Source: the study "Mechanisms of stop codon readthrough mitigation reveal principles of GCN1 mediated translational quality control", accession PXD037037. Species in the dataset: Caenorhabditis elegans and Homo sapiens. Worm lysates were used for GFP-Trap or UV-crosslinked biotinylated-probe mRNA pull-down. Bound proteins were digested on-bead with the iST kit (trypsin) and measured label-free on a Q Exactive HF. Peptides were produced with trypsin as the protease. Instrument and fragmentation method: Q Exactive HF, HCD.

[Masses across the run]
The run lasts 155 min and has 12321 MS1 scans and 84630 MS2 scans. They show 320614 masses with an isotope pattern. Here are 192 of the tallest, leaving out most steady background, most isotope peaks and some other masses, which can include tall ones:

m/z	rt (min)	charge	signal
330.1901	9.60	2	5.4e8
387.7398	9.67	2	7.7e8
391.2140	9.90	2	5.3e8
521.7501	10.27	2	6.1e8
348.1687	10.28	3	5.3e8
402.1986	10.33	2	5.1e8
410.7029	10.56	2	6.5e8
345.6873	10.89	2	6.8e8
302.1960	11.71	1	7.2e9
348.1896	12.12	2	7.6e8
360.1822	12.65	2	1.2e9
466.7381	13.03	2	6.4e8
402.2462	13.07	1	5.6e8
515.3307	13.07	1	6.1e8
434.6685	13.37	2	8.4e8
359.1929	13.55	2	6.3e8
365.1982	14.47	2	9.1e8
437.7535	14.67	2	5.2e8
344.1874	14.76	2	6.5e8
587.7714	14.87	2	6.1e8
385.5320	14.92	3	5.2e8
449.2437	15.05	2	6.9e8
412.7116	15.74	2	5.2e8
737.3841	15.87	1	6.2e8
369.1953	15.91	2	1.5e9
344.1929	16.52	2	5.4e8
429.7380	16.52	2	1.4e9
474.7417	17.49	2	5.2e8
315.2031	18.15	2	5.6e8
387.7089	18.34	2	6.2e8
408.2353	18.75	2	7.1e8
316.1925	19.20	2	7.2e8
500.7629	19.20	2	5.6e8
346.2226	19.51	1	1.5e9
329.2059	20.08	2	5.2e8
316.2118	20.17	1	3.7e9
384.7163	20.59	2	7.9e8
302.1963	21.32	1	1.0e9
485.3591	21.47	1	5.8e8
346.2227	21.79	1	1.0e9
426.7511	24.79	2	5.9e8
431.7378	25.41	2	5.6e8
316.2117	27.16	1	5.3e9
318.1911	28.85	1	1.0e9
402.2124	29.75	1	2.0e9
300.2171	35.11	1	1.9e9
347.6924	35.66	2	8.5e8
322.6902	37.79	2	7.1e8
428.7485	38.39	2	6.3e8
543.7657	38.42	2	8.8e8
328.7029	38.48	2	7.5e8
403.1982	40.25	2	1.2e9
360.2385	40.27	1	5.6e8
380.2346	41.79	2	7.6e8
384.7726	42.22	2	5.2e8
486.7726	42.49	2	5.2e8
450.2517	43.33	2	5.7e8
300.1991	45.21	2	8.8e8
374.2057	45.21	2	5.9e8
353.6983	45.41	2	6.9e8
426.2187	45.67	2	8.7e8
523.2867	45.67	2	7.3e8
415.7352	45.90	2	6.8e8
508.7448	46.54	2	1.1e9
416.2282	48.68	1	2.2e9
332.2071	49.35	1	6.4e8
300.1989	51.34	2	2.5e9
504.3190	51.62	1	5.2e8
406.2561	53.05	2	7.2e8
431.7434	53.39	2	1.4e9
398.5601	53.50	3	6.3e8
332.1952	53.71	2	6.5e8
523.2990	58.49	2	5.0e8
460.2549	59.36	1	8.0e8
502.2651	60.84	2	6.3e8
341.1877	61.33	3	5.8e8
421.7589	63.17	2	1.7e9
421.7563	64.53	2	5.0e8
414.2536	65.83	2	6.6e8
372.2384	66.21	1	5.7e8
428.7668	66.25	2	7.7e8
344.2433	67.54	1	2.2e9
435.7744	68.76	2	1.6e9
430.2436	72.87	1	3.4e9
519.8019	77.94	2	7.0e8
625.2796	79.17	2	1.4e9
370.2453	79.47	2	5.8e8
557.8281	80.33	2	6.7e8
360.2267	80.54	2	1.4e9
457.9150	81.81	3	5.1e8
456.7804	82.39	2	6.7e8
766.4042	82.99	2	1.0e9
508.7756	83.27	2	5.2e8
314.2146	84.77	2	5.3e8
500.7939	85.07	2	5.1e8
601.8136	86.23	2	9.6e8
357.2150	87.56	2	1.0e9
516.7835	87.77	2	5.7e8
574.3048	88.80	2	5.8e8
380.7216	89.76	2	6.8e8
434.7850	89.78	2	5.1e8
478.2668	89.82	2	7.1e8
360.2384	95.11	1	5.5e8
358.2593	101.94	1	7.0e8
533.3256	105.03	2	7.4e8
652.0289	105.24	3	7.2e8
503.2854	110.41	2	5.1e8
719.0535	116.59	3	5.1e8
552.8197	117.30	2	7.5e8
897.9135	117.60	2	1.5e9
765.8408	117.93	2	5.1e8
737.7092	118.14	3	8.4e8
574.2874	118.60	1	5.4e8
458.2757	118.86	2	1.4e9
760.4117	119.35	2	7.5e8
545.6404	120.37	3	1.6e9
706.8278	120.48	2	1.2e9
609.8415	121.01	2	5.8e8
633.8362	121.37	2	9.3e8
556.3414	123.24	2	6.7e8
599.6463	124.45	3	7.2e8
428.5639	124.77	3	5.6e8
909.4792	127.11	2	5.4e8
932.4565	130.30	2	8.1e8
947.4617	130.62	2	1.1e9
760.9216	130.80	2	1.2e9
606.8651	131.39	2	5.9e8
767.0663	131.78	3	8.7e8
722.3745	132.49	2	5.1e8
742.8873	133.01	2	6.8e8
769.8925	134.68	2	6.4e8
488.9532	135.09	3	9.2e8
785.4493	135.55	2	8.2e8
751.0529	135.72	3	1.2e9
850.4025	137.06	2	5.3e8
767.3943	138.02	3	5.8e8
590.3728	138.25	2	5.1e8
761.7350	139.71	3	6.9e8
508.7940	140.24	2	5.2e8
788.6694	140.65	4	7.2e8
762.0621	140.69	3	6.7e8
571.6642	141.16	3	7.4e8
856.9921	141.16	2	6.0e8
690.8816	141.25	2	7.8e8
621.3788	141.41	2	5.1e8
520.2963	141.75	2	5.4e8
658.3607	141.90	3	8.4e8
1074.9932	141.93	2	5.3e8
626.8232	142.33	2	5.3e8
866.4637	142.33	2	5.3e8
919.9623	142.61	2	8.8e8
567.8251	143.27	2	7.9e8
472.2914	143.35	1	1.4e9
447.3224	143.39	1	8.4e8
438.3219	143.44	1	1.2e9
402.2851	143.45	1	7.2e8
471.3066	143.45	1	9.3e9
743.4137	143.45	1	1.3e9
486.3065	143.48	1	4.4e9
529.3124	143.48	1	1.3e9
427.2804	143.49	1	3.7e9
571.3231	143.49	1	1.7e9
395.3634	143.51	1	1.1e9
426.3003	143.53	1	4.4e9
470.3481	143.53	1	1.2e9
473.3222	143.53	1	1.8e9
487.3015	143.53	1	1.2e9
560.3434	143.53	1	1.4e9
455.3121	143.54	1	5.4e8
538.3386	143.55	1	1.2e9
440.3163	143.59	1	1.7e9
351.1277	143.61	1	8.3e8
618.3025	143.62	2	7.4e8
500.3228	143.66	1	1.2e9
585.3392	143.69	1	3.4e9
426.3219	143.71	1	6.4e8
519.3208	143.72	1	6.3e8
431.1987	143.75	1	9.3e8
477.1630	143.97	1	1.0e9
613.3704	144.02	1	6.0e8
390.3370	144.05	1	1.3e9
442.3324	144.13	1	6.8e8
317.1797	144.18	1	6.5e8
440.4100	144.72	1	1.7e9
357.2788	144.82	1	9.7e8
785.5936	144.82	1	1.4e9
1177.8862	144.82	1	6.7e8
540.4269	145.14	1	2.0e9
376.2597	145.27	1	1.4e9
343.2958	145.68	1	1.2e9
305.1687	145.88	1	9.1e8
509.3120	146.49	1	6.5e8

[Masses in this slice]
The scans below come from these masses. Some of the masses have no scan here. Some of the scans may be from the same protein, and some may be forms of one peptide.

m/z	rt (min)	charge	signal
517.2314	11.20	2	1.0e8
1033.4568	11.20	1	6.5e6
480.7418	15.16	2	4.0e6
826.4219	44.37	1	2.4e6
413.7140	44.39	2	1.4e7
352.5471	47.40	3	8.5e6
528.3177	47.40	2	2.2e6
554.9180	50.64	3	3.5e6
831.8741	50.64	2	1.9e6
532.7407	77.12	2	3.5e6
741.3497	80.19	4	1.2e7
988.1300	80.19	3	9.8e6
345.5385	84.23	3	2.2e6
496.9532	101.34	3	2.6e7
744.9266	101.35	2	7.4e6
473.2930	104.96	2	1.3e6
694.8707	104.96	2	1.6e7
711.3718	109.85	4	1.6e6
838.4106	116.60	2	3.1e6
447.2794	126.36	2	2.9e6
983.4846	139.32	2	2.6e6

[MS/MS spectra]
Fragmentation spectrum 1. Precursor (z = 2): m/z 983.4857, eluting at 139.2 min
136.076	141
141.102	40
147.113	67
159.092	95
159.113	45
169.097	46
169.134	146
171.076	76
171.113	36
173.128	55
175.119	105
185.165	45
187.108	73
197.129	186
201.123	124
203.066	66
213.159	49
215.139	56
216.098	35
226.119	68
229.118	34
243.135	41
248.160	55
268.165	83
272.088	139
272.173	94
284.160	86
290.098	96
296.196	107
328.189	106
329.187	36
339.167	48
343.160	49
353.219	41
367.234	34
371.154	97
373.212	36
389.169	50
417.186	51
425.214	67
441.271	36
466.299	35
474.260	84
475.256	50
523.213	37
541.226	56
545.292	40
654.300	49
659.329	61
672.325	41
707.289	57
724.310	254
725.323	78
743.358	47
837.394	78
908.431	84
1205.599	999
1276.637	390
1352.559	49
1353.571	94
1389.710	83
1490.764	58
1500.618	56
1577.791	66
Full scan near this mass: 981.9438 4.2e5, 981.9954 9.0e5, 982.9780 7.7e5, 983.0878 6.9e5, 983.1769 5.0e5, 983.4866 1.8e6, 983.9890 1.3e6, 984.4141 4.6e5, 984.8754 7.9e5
Candidate: SDSVSTLAPSLALPQ[Deamidated]YC[Carbamidomethyl]R
Probability: 95%
Source protein: Uncharacterized protein (C46G7.2, O02141)
Marked peaks:
* 136.076 = imm Y
* 141.102 = internal AP-CO
* 159.113 = internal SV-CO
* 169.097 = internal AP
* 173.128 = internal SL-CO
* 175.119 = y1
* 187.108 = internal SV
* 197.129 = internal TL-H2O
* 201.123 = internal SL
* 203.066 = b2
* 215.139 = internal TL
* 272.088 = b3-H2O
* 290.098 = b3
* 371.154 = b4-H2O
* 389.169 = b4
* 672.325 = b7-H2O
* 707.289 = y5-NH3
* 724.310 = y5
* 743.358 = b8-H2O
* 837.394 = y6
* 908.431 = y7
* 1205.599 = y10
* 1276.637 = y11
* 1389.710 = y12
* 1490.764 = y13
* 1577.791 = y14

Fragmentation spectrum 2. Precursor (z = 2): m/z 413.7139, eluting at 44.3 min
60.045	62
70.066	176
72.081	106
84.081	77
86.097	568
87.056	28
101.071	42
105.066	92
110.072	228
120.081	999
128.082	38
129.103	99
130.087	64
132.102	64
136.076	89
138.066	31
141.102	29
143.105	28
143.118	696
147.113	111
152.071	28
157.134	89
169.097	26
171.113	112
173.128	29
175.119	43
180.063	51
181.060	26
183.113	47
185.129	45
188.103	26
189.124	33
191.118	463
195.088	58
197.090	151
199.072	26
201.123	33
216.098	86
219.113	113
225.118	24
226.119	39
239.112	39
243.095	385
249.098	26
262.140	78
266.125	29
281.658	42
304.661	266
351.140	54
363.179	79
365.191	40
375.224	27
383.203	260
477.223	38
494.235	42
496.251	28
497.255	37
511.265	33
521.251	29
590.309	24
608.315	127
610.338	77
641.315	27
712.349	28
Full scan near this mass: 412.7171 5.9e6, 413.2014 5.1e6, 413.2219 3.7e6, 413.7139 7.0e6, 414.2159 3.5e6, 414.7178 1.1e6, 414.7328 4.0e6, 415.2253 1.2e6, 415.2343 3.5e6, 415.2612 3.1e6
Candidate: FAPQHGGL
Probability: 98%
Source protein: Protein unc-50 (unc-50, Q10045)
Marked peaks:
* 70.066 = imm P
* 86.097 = imm L/I
* 101.071 = imm Q
* 110.072 = imm H
* 120.081 = imm F
* 132.102 = y1
* 141.102 = internal AP-CO
* 169.097 = internal AP
* 171.113 = y2-H2O
* 189.124 = y2
* 191.118 = a2
* 195.088 = internal HG
* 219.113 = b2
* 226.119 = internal PQ
* 266.125 = internal QH
* 304.661 = y6²⁺
* 363.179 = internal PQH
* 365.191 = y4-H2O
* 383.203 = y4
* 477.223 = internal PQHGG
* 494.235 = y5-NH3
* 511.265 = y5
* 608.315 = y6

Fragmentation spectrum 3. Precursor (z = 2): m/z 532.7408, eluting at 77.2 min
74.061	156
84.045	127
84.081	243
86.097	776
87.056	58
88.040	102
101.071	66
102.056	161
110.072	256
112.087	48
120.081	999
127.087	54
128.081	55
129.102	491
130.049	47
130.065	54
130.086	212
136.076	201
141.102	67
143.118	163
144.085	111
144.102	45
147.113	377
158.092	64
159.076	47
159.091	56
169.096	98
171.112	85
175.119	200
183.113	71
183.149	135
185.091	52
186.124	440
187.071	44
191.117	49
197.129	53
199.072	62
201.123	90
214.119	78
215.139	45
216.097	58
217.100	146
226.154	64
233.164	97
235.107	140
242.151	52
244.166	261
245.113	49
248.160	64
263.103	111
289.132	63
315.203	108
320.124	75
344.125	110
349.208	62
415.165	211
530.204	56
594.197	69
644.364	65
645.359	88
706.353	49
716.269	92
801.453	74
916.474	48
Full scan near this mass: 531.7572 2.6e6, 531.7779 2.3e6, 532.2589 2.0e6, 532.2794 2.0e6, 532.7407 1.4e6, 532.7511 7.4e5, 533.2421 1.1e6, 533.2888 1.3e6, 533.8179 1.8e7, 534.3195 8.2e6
Candidate: no confident match

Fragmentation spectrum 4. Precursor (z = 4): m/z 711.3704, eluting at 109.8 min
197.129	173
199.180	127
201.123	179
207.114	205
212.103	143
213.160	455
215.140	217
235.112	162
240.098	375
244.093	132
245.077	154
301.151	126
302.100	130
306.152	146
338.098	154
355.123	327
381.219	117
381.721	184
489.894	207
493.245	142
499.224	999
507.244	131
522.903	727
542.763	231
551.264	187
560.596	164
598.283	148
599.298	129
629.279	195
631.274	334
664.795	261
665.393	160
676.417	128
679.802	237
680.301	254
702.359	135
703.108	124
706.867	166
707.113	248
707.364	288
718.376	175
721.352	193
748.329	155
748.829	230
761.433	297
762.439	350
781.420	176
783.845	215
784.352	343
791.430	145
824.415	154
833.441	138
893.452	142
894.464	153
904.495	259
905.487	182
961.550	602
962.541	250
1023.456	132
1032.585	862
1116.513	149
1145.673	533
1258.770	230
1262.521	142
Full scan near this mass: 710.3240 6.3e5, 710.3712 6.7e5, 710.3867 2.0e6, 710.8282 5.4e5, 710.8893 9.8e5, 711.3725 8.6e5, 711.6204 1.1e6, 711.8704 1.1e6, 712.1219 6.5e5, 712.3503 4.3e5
Candidate: QQDEGVSDRTYPHAIIAGIDRYPLK
Probability: 90%
Source protein: Large ribosomal subunit protein eL27 (rpl-27, P91914)
Marked peaks:
* 240.098 = b2-NH3
* 244.093 = internal QD
* 245.077 = internal DE
* 302.100 = internal DEG
* 355.123 = b3-NH3
* 499.224 = b9-H2O²⁺
* 631.274 = b11-H2O²⁺
* 665.393 = y12²⁺
* 676.417 = y5
* 679.802 = b12-H2O²⁺
* 680.301 = b12-NH3²⁺
* 706.867 = precursor-H2O⁴⁺
* 707.113 = precursor-NH3⁴⁺
* 707.364 = precursor-NH3⁴⁺ iso1
* 748.329 = b13-H2O²⁺
* 748.829 = b13-NH3²⁺
* 781.420 = y21³⁺
* 783.845 = b14-H2O²⁺
* 784.352 = b14-NH3²⁺
* 791.430 = y6
* 905.487 = y16-H2O²⁺
* 961.550 = y8
* 1032.585 = y9
* 1116.513 = b10
* 1145.673 = y10
* 1258.770 = y11
* 1262.521 = b11-NH3

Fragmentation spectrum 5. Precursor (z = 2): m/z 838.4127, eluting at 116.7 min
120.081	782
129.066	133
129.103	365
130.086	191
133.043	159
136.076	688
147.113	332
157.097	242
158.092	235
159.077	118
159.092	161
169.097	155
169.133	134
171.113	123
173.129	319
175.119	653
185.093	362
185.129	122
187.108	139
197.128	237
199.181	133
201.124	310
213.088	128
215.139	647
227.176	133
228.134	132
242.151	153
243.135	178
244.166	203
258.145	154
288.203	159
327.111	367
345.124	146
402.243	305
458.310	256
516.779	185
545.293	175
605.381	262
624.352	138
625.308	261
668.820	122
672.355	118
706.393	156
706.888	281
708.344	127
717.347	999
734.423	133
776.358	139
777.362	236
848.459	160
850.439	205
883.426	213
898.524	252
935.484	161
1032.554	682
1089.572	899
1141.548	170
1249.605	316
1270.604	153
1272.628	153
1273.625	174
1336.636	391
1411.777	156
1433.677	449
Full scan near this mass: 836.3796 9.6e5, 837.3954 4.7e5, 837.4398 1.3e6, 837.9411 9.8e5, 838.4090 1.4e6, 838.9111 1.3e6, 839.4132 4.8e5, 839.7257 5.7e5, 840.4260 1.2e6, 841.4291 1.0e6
Candidate: EIPSC[Carbamidomethyl]GPSNEFGLIR
Probability: 99%
Source protein: Phosphatidic acid phosphatase type 2/haloperoxidase domain-containing protein (plpp-1.1, H2KZD1)
Marked peaks:
* 120.081 = imm F
* 133.043 = imm C(cam)
* 157.097 = internal PS-CO
* 158.092 = y1-NH3
* 171.113 = internal GL
* 175.119 = y1
* 185.093 = internal PS
* 199.181 = internal LI-CO
* 215.139 = a2
* 227.176 = internal LI
* 243.135 = b2
* 288.203 = y2
* 327.111 = internal PSC[Carbamidomethyl]-H2O
* 345.124 = internal PSC[Carbamidomethyl]
* 458.310 = y4
* 516.779 = y9²⁺
* 545.293 = y10²⁺
* 605.381 = y5
* 625.308 = y11²⁺
* 668.820 = y12²⁺
* 708.344 = y13-H2O²⁺
* 717.347 = y13²⁺
* 734.423 = y6
* 848.459 = y7
* 935.484 = y8
* 1032.554 = y9
* 1089.572 = y10
* 1249.605 = y11
* 1336.636 = y12
* 1433.677 = y13

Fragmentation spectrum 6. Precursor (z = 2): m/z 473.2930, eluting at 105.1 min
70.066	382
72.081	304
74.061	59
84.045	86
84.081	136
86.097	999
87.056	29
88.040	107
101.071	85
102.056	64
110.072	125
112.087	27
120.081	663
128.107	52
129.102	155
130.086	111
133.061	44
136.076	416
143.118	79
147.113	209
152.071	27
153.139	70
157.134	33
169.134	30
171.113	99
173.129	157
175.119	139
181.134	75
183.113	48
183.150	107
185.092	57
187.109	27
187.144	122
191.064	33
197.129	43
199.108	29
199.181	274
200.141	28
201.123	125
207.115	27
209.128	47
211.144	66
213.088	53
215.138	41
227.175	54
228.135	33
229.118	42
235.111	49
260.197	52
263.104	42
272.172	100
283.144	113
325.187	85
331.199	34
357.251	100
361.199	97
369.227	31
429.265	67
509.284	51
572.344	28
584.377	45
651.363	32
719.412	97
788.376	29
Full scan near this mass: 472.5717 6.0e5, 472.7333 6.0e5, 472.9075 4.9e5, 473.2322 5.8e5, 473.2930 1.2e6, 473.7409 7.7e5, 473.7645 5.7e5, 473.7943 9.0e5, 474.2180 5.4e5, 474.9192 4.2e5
Candidate: LIFTNPIK
Probability: 65%
Alternative assignments: something unlisted (35%)
Source protein: CUB_2 domain-containing protein (CELE_Y41D4B.17, Q95Y18), if the peptide is right
Marked peaks:
* 70.066 = imm P
* 74.061 = imm T
* 84.081 = imm K-NH3
* 86.097 = imm L/I
* 87.056 = imm N
* 120.081 = imm F
* 129.102 = y1-H2O
* 130.086 = y1-NH3
* 147.113 = y1
* 183.150 = internal PI-CO
* 199.181 = a2
* 211.144 = internal PI
* 227.175 = b2
* 260.197 = y2
* 325.187 = internal NPI
* 357.251 = y3
* 572.344 = y5
* 719.412 = y6

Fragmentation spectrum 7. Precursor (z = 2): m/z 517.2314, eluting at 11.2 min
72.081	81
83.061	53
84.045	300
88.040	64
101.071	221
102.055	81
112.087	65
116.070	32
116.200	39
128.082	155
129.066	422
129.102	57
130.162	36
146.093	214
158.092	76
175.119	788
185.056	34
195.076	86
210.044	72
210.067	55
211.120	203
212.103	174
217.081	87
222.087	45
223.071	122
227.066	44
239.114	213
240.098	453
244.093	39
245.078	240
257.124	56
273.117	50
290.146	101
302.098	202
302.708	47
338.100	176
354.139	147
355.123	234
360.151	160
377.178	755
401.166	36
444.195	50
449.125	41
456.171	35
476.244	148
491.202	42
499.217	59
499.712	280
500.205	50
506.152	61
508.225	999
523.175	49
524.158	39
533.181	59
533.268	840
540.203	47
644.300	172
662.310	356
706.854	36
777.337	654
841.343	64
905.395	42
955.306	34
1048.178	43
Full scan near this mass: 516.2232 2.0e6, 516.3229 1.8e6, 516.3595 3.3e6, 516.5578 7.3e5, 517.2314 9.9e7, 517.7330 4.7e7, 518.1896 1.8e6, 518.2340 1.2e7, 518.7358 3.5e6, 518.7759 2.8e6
Candidate: QQDEGVSDR
Probability: 99%
Source protein: Large ribosomal subunit protein eL27 (rpl-27, P91914)
Marked peaks:
* 72.081 = imm V
* 84.045 = imm E-H2O
* 88.040 = imm D
* 101.071 = a1
* 102.055 = imm E
* 112.087 = imm R-NH3
* 158.092 = y1-NH3
* 175.119 = y1
* 217.081 = internal DE-CO
* 227.066 = internal DE-H2O
* 239.114 = b2-H2O
* 240.098 = b2-NH3
* 244.093 = internal QD
* 245.078 = internal DE
* 257.124 = b2
* 273.117 = y2-NH3
* 290.146 = y2
* 302.098 = internal DEG
* 354.139 = b3-H2O
* 355.123 = b3-NH3
* 360.151 = y3-NH3
* 377.178 = y3
* 401.166 = internal DEGV
* 444.195 = y8-H2O²⁺
* 476.244 = y4
* 508.225 = precursor-H2O²⁺
* 533.268 = y5
* 540.203 = b5-H2O
* 644.300 = y6-H2O
* 662.310 = y6
* 777.337 = y7
* 905.395 = y8

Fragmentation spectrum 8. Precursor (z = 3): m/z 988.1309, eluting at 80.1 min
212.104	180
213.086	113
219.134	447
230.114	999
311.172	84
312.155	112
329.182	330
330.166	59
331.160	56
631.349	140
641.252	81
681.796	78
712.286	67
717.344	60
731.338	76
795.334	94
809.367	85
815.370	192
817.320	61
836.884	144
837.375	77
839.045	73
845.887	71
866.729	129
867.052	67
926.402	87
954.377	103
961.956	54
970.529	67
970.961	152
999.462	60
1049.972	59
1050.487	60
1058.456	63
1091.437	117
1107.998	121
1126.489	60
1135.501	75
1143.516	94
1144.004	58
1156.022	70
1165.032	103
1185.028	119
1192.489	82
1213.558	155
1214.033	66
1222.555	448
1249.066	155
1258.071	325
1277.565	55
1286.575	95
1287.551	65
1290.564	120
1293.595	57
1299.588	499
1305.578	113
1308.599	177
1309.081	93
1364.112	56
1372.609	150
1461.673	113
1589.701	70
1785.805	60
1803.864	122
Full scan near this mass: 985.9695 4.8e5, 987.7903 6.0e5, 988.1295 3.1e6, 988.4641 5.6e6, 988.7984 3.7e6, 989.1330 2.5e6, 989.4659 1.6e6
Candidate: TQVEDEDHHTIGVQTIHGTTEDATQTV
Probability: 99%
Source protein: TLC domain-containing protein fld-1 (fld-1, G5EF48)
Marked peaks:
* 212.104 = b2-H2O
* 213.086 = b2-NH3
* 219.134 = y2
* 230.114 = b2
* 311.172 = b3-H2O
* 312.155 = b3-NH3
* 329.182 = b3
* 330.166 = y3-NH3
* 331.160 = internal TQT
* 681.796 = b12²⁺
* 731.338 = b13²⁺
* 817.320 = b7
* 836.884 = b15-H2O²⁺
* 837.375 = b15-NH3²⁺
* 845.887 = b15²⁺
* 954.377 = b8
* 961.956 = b17-H2O²⁺
* 970.961 = b17²⁺
* 999.462 = b18²⁺
* 1049.972 = b19²⁺
* 1091.437 = b9
* 1156.022 = b21-H2O²⁺
* 1165.032 = b21²⁺
* 1192.489 = b10
* 1213.558 = b22-H2O²⁺
* 1214.033 = b22-NH3²⁺
* 1222.555 = b22²⁺
* 1249.066 = b23-H2O²⁺
* 1258.071 = b23²⁺
* 1287.551 = b11-H2O
* 1299.588 = b24-H2O²⁺
* 1305.578 = b11
* 1308.599 = b24²⁺
* 1309.081 = y24-NH3²⁺
* 1364.112 = b25-NH3²⁺
* 1372.609 = b25²⁺
* 1461.673 = b13
* 1589.701 = b14
* 1785.805 = b16-H2O
* 1803.864 = b16

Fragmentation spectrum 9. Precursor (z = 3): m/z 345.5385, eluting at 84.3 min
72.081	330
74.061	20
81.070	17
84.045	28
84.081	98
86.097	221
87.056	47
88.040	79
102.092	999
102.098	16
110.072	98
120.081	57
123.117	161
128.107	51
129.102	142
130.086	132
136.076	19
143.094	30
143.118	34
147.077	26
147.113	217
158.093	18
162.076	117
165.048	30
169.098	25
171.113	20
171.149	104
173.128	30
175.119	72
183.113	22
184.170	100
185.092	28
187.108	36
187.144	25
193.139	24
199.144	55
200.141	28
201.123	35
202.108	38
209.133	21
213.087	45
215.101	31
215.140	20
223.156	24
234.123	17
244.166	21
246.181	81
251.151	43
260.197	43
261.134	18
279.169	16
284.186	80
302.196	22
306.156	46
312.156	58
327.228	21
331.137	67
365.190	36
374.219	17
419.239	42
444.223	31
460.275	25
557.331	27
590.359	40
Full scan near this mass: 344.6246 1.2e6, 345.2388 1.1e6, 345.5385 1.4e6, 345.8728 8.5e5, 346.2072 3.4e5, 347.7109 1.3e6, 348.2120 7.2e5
Candidate: NLHIPDVVK
Probability: 99%
Source protein: MRH domain-containing protein (CELE_F48E8.4, Q09396)
Marked peaks:
* 72.081 = imm V
* 74.061 = y1²⁺
* 84.081 = imm K-NH3
* 86.097 = imm L/I
* 87.056 = a1
* 88.040 = imm D
* 110.072 = imm H
* 129.102 = y1-H2O
* 130.086 = y1-NH3
* 147.113 = y1
* 173.128 = y3²⁺
* 200.141 = a2
* 246.181 = y2
* 279.169 = y5²⁺
* 312.156 = internal PDV
* 365.190 = b3
* 460.275 = y4
* 557.331 = y5

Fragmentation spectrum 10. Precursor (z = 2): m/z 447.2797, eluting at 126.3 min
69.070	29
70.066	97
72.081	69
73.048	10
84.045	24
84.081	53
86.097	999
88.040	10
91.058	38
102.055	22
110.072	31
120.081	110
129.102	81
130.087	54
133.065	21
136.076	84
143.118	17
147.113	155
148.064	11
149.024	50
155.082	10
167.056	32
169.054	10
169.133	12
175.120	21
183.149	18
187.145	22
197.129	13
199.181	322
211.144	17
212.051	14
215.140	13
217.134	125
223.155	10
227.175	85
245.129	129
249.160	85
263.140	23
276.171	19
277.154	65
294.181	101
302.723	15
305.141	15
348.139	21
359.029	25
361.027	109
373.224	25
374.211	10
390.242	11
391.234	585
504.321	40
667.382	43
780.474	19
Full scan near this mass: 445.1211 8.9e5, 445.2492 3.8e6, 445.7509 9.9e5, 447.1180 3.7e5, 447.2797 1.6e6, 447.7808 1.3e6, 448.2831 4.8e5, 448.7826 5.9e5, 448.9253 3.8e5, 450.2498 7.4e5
Candidate: ILYIPFK
Probability: 99%
Source protein: DNA/pantothenate metabolism flavoprotein C-terminal domain-containing protein (CELE_Y71H2AM.6, Q9BL36)
Marked peaks:
* 70.066 = imm P
* 84.081 = imm K-NH3
* 86.097 = imm L/I
* 120.081 = imm F
* 129.102 = y1-H2O
* 130.087 = y1-NH3
* 136.076 = imm Y
* 147.113 = y1
* 183.149 = internal IP-CO
* 199.181 = a2
* 211.144 = internal IP
* 217.134 = internal PF-CO
* 227.175 = b2
* 245.129 = internal PF
* 276.171 = y2-H2O
* 277.154 = y2-NH3
* 294.181 = y2
* 373.224 = y3-H2O
* 374.211 = y3-NH3
* 390.242 = b3
* 391.234 = y3
* 504.321 = y4
* 667.382 = y5

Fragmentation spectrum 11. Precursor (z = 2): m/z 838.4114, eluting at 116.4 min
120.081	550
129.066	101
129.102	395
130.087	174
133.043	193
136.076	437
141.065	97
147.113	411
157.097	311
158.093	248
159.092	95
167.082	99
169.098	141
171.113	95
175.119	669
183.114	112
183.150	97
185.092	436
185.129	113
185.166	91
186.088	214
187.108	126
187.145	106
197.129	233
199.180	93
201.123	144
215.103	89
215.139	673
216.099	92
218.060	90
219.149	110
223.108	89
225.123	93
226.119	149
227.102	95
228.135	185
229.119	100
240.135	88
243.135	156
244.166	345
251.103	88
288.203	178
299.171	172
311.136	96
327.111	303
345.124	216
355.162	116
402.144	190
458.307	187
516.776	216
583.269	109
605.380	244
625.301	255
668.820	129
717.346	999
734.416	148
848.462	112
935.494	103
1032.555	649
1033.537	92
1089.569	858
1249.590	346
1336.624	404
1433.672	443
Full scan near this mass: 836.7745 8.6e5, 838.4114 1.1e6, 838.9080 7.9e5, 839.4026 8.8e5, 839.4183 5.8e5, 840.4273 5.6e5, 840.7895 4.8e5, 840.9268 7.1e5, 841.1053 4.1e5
Same precursor as scan 5 and at about the same time. The peaks in common include that scan's y9²⁺, y10, y11, y11²⁺, y12, y12²⁺, y13 and y13²⁺.
Candidate: EIPSC[Carbamidomethyl]GPSNEFGLIR
Probability: 99%
Source protein: Phosphatidic acid phosphatase type 2/haloperoxidase domain-containing protein (plpp-1.1, H2KZD1)
Marked peaks:
* 120.081 = imm F
* 133.043 = imm C(cam)
* 157.097 = internal PS-CO
* 158.093 = y1-NH3
* 167.082 = internal PS-H2O
* 171.113 = internal GL
* 175.119 = y1
* 185.092 = internal PS
* 215.139 = a2
* 218.060 = internal C[Carbamidomethyl]G
* 225.123 = b2-H2O
* 243.135 = b2
* 288.203 = y2
* 327.111 = internal PSC[Carbamidomethyl]-H2O
* 345.124 = internal PSC[Carbamidomethyl]
* 402.144 = internal PSC[Carbamidomethyl]G
* 458.307 = y4
* 516.776 = y9²⁺
* 605.380 = y5
* 625.301 = y11²⁺
* 668.820 = y12²⁺
* 717.346 = y13²⁺
* 734.416 = y6
* 848.462 = y7
* 935.494 = y8
* 1032.555 = y9
* 1089.569 = y10
* 1249.590 = y11
* 1336.624 = y12
* 1433.672 = y13

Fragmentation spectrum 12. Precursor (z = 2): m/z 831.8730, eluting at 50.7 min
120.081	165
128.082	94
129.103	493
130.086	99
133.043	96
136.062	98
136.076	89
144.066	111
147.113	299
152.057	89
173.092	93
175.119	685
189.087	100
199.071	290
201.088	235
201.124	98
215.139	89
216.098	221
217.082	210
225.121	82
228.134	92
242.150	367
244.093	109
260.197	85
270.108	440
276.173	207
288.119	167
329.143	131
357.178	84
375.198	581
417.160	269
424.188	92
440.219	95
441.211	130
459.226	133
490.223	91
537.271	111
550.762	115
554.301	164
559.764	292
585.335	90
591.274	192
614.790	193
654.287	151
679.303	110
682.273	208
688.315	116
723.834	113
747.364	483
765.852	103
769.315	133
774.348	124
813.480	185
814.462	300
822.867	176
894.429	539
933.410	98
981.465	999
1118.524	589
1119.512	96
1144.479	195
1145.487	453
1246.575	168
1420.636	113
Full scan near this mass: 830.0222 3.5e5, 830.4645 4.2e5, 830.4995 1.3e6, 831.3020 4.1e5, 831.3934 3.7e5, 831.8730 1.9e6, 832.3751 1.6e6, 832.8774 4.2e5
Candidate: DTAEQHSFGVTDAER
Probability: 99%
Source protein: Exocyst complex component 6 (sec-15, Q18286)
Marked peaks:
* 120.081 = imm F
* 173.092 = internal TA
* 175.119 = y1
* 189.087 = a2
* 199.071 = b2-H2O
* 201.088 = internal AE
* 201.124 = internal VT
* 217.082 = b2
* 270.108 = b3-H2O
* 288.119 = b3
* 329.143 = internal AEQ
* 375.198 = y3
* 417.160 = b4
* 490.223 = y4
* 550.762 = y10-H2O²⁺
* 559.764 = y10²⁺
* 591.274 = y5
* 614.790 = y11-H2O²⁺
* 654.287 = a6
* 679.303 = y12-H2O²⁺
* 682.273 = b6
* 688.315 = y12²⁺
* 723.834 = y13²⁺
* 747.364 = y7
* 765.852 = y14-NH3²⁺
* 769.315 = b7
* 774.348 = y14²⁺
* 822.867 = precursor-H2O²⁺
* 894.429 = y8
* 981.465 = y9
* 1118.524 = y10
* 1246.575 = y11

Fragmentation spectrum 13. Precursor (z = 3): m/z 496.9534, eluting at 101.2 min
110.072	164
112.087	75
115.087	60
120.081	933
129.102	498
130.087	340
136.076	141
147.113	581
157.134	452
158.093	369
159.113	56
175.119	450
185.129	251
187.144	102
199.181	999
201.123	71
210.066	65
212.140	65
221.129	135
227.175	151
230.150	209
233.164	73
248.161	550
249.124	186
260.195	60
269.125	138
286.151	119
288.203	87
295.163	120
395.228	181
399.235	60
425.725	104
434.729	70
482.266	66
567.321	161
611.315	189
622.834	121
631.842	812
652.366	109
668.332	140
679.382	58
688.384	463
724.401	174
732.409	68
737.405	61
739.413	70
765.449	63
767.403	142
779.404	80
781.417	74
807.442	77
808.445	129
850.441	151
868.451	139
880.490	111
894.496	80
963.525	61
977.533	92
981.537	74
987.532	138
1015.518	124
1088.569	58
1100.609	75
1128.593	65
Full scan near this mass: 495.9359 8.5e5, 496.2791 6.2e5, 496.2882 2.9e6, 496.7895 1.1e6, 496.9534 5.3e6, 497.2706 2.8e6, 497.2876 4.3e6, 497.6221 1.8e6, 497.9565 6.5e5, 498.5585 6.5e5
Candidate: LIERPDLGVTFTK
Probability: 99%
Source protein: Glycogenin-1 (gyg-1, H2KYQ5)
Marked peaks:
* 112.087 = imm R-NH3
* 120.081 = imm F
* 129.102 = y1-H2O
* 130.087 = y1-NH3
* 147.113 = y1
* 199.181 = a2
* 201.123 = internal VT
* 221.129 = internal TF-CO
* 227.175 = b2
* 230.150 = y2-H2O
* 248.161 = y2
* 249.124 = internal TF
* 286.151 = internal ER
* 395.228 = y3
* 399.235 = internal IER
* 567.321 = y10²⁺
* 622.834 = y11-H2O²⁺
* 631.842 = y11²⁺
* 652.366 = y6
* 679.382 = y12-H2O²⁺
* 688.384 = y12²⁺
* 724.401 = b6
* 765.449 = y7
* 880.490 = y8
* 894.496 = b8
* 977.533 = y9

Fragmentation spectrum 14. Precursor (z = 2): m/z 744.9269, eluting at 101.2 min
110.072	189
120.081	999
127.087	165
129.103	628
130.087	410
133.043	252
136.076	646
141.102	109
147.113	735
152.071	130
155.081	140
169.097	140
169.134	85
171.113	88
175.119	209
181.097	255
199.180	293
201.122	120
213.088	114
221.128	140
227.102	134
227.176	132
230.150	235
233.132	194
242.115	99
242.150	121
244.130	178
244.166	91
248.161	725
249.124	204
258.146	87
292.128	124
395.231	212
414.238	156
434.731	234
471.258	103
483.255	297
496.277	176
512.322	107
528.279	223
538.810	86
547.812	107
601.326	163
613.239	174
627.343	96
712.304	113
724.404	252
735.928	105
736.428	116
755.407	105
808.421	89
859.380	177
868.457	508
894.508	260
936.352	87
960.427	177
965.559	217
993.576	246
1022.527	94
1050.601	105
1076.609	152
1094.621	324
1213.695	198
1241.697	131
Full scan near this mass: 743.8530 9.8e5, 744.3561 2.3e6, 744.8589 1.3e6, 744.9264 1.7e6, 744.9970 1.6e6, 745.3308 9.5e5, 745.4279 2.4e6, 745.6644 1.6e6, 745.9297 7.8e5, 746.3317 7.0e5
The same neutral mass as scan 13, in a different charge state and at about the same time. Shared peaks include scan 13's b2, b6, b8, y1, y2 and y3.
Candidate: LIERPDLGVTFTK
Probability: 99%
Source protein: Glycogenin-1 (gyg-1, H2KYQ5)
Marked peaks:
* 120.081 = imm F
* 129.103 = y1-H2O
* 130.087 = y1-NH3
* 147.113 = y1
* 171.113 = internal LG
* 199.180 = a2
* 201.122 = internal VT
* 213.088 = internal PD
* 221.128 = internal TF-CO
* 227.176 = b2
* 230.150 = y2-H2O
* 248.161 = y2
* 249.124 = internal TF
* 258.146 = internal GVT
* 395.231 = y3
* 496.277 = y4
* 512.322 = b4
* 538.810 = b10-H2O²⁺
* 547.812 = b10²⁺
* 724.404 = b6
* 735.928 = precursor-H2O²⁺
* 736.428 = precursor-H2O²⁺ iso1
* 894.508 = b8
* 993.576 = b9
* 1076.609 = b10-H2O
* 1094.621 = b10
* 1213.695 = a11
* 1241.697 = b11

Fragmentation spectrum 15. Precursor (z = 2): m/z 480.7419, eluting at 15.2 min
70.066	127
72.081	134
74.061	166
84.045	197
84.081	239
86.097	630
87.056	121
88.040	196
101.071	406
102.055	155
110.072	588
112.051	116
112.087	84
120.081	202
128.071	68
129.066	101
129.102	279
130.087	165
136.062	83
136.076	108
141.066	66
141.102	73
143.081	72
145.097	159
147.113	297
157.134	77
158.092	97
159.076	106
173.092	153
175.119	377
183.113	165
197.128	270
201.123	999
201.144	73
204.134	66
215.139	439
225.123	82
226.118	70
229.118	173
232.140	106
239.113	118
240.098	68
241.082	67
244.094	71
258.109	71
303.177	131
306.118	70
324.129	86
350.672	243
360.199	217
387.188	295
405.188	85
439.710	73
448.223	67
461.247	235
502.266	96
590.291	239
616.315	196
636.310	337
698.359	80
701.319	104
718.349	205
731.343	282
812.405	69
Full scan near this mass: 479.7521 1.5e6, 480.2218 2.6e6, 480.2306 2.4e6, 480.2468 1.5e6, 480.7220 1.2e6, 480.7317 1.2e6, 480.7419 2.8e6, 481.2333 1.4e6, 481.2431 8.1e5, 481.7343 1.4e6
Candidate: EIQETGAGR
Probability: 99%
Source protein: Protein kinase C-like 1B (pkc-1, P34885)
Marked peaks:
* 74.061 = imm T
* 84.045 = imm E-H2O
* 86.097 = imm L/I
* 101.071 = imm Q
* 102.055 = a1
* 112.087 = imm R-NH3
* 158.092 = y1-NH3
* 175.119 = y1
* 215.139 = a2
* 225.123 = b2-H2O
* 232.140 = y2
* 303.177 = y3
* 350.672 = y7-H2O²⁺
* 360.199 = y4
* 461.247 = y5
* 590.291 = y6
* 701.319 = y7-NH3
* 718.349 = y7

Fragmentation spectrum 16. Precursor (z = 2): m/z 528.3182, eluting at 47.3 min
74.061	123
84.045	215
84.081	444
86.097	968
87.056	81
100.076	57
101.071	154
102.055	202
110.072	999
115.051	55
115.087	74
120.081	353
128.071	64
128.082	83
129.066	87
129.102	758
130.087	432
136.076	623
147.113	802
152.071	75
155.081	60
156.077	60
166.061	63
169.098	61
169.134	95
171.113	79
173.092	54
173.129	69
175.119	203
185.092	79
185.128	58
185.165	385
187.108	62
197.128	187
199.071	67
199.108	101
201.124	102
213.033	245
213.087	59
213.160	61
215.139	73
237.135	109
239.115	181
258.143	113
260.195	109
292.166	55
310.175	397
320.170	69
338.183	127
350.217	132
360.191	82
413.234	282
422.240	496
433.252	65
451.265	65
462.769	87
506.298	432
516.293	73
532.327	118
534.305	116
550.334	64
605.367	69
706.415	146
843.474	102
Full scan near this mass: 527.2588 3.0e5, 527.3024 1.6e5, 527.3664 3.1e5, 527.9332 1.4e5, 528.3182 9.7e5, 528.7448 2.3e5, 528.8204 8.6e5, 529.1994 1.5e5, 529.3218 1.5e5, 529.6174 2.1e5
Candidate: IVHTVPVYK
Probability: 99%
Source protein: Uncharacterized protein (C46G7.2, O02141)
Marked peaks:
* 74.061 = imm T
* 84.081 = imm K-NH3
* 86.097 = imm L/I
* 110.072 = imm H
* 129.102 = y1-H2O
* 130.087 = y1-NH3
* 136.076 = imm Y
* 147.113 = y1
* 169.134 = internal VP-CO
* 173.129 = internal TV-CO
* 185.165 = a2
* 197.128 = internal VP
* 201.124 = internal TV
* 213.160 = b2
* 237.135 = internal VH
* 239.115 = internal HT
* 292.166 = y2-H2O
* 310.175 = y2
* 320.170 = internal VHT-H2O
* 338.183 = internal VHT
* 350.217 = b3
* 360.191 = internal PVY
* 413.234 = y7-H2O²⁺
* 422.240 = y7²⁺
* 433.252 = b4-H2O
* 451.265 = b4
* 462.769 = y8-H2O²⁺
* 506.298 = y4
* 532.327 = b5-H2O
* 550.334 = b5
* 605.367 = y5
* 706.415 = y6
* 843.474 = y7

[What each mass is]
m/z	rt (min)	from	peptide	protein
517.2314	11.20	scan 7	QQDEGVSDR	rpl-27
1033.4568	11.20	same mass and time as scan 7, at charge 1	QQDEGVSDR	rpl-27
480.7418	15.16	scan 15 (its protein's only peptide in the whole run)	EIQETGAGR	pkc-1 (rests on one peptide)
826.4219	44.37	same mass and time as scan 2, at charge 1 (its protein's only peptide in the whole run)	FAPQHGGL	unc-50 (rests on one peptide)
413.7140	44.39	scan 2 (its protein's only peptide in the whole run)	FAPQHGGL	unc-50 (rests on one peptide)
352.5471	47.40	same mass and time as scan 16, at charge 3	IVHTVPVYK	C46G7.2
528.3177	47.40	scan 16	IVHTVPVYK	C46G7.2
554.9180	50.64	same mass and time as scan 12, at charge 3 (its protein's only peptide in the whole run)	DTAEQHSFGVTDAER	sec-15 (rests on one peptide)
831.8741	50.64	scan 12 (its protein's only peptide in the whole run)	DTAEQHSFGVTDAER	sec-15 (rests on one peptide)
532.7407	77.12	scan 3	not assigned	-
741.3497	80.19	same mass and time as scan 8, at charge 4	TQVEDEDHHTIGVQTIHGTTEDATQTV	fld-1
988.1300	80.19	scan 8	TQVEDEDHHTIGVQTIHGTTEDATQTV	fld-1
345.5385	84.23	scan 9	NLHIPDVVK	MRH domain-containing protein (Q09396)
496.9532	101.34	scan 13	LIERPDLGVTFTK	gyg-1
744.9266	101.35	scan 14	LIERPDLGVTFTK	gyg-1
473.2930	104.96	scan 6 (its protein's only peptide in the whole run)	LIFTNPIK (uncertain)	CUB_2 domain-containing protein (Q95Y18), if the peptide is right (rests on one peptide)
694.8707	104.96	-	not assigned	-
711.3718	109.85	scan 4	QQDEGVSDRTYPHAIIAGIDRYPLK	rpl-27
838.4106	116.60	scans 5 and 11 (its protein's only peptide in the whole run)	EIPSC[Carbamidomethyl]GPSNEFGLIR	plpp-1.1 (rests on one peptide)
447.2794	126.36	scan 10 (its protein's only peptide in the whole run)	ILYIPFK	DNA/pantothenate metabolism flavoprotein C-terminal domain-containing protein (Q9BL36) (rests on one peptide)
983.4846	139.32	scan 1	SDSVSTLAPSLALPQ[Deamidated]YC[Carbamidomethyl]R	C46G7.2

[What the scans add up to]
- Scans 1 and 16: 2 peptides of Uncharacterized protein (C46G7.2, O02141). These scans cover residues 77-94 and 99-107 of its 250 residues.
- Scans 4 and 7: 2 peptides of Large ribosomal subunit protein eL27 (rpl-27, P91914). These scans cover residues 28-52 of its 136 residues.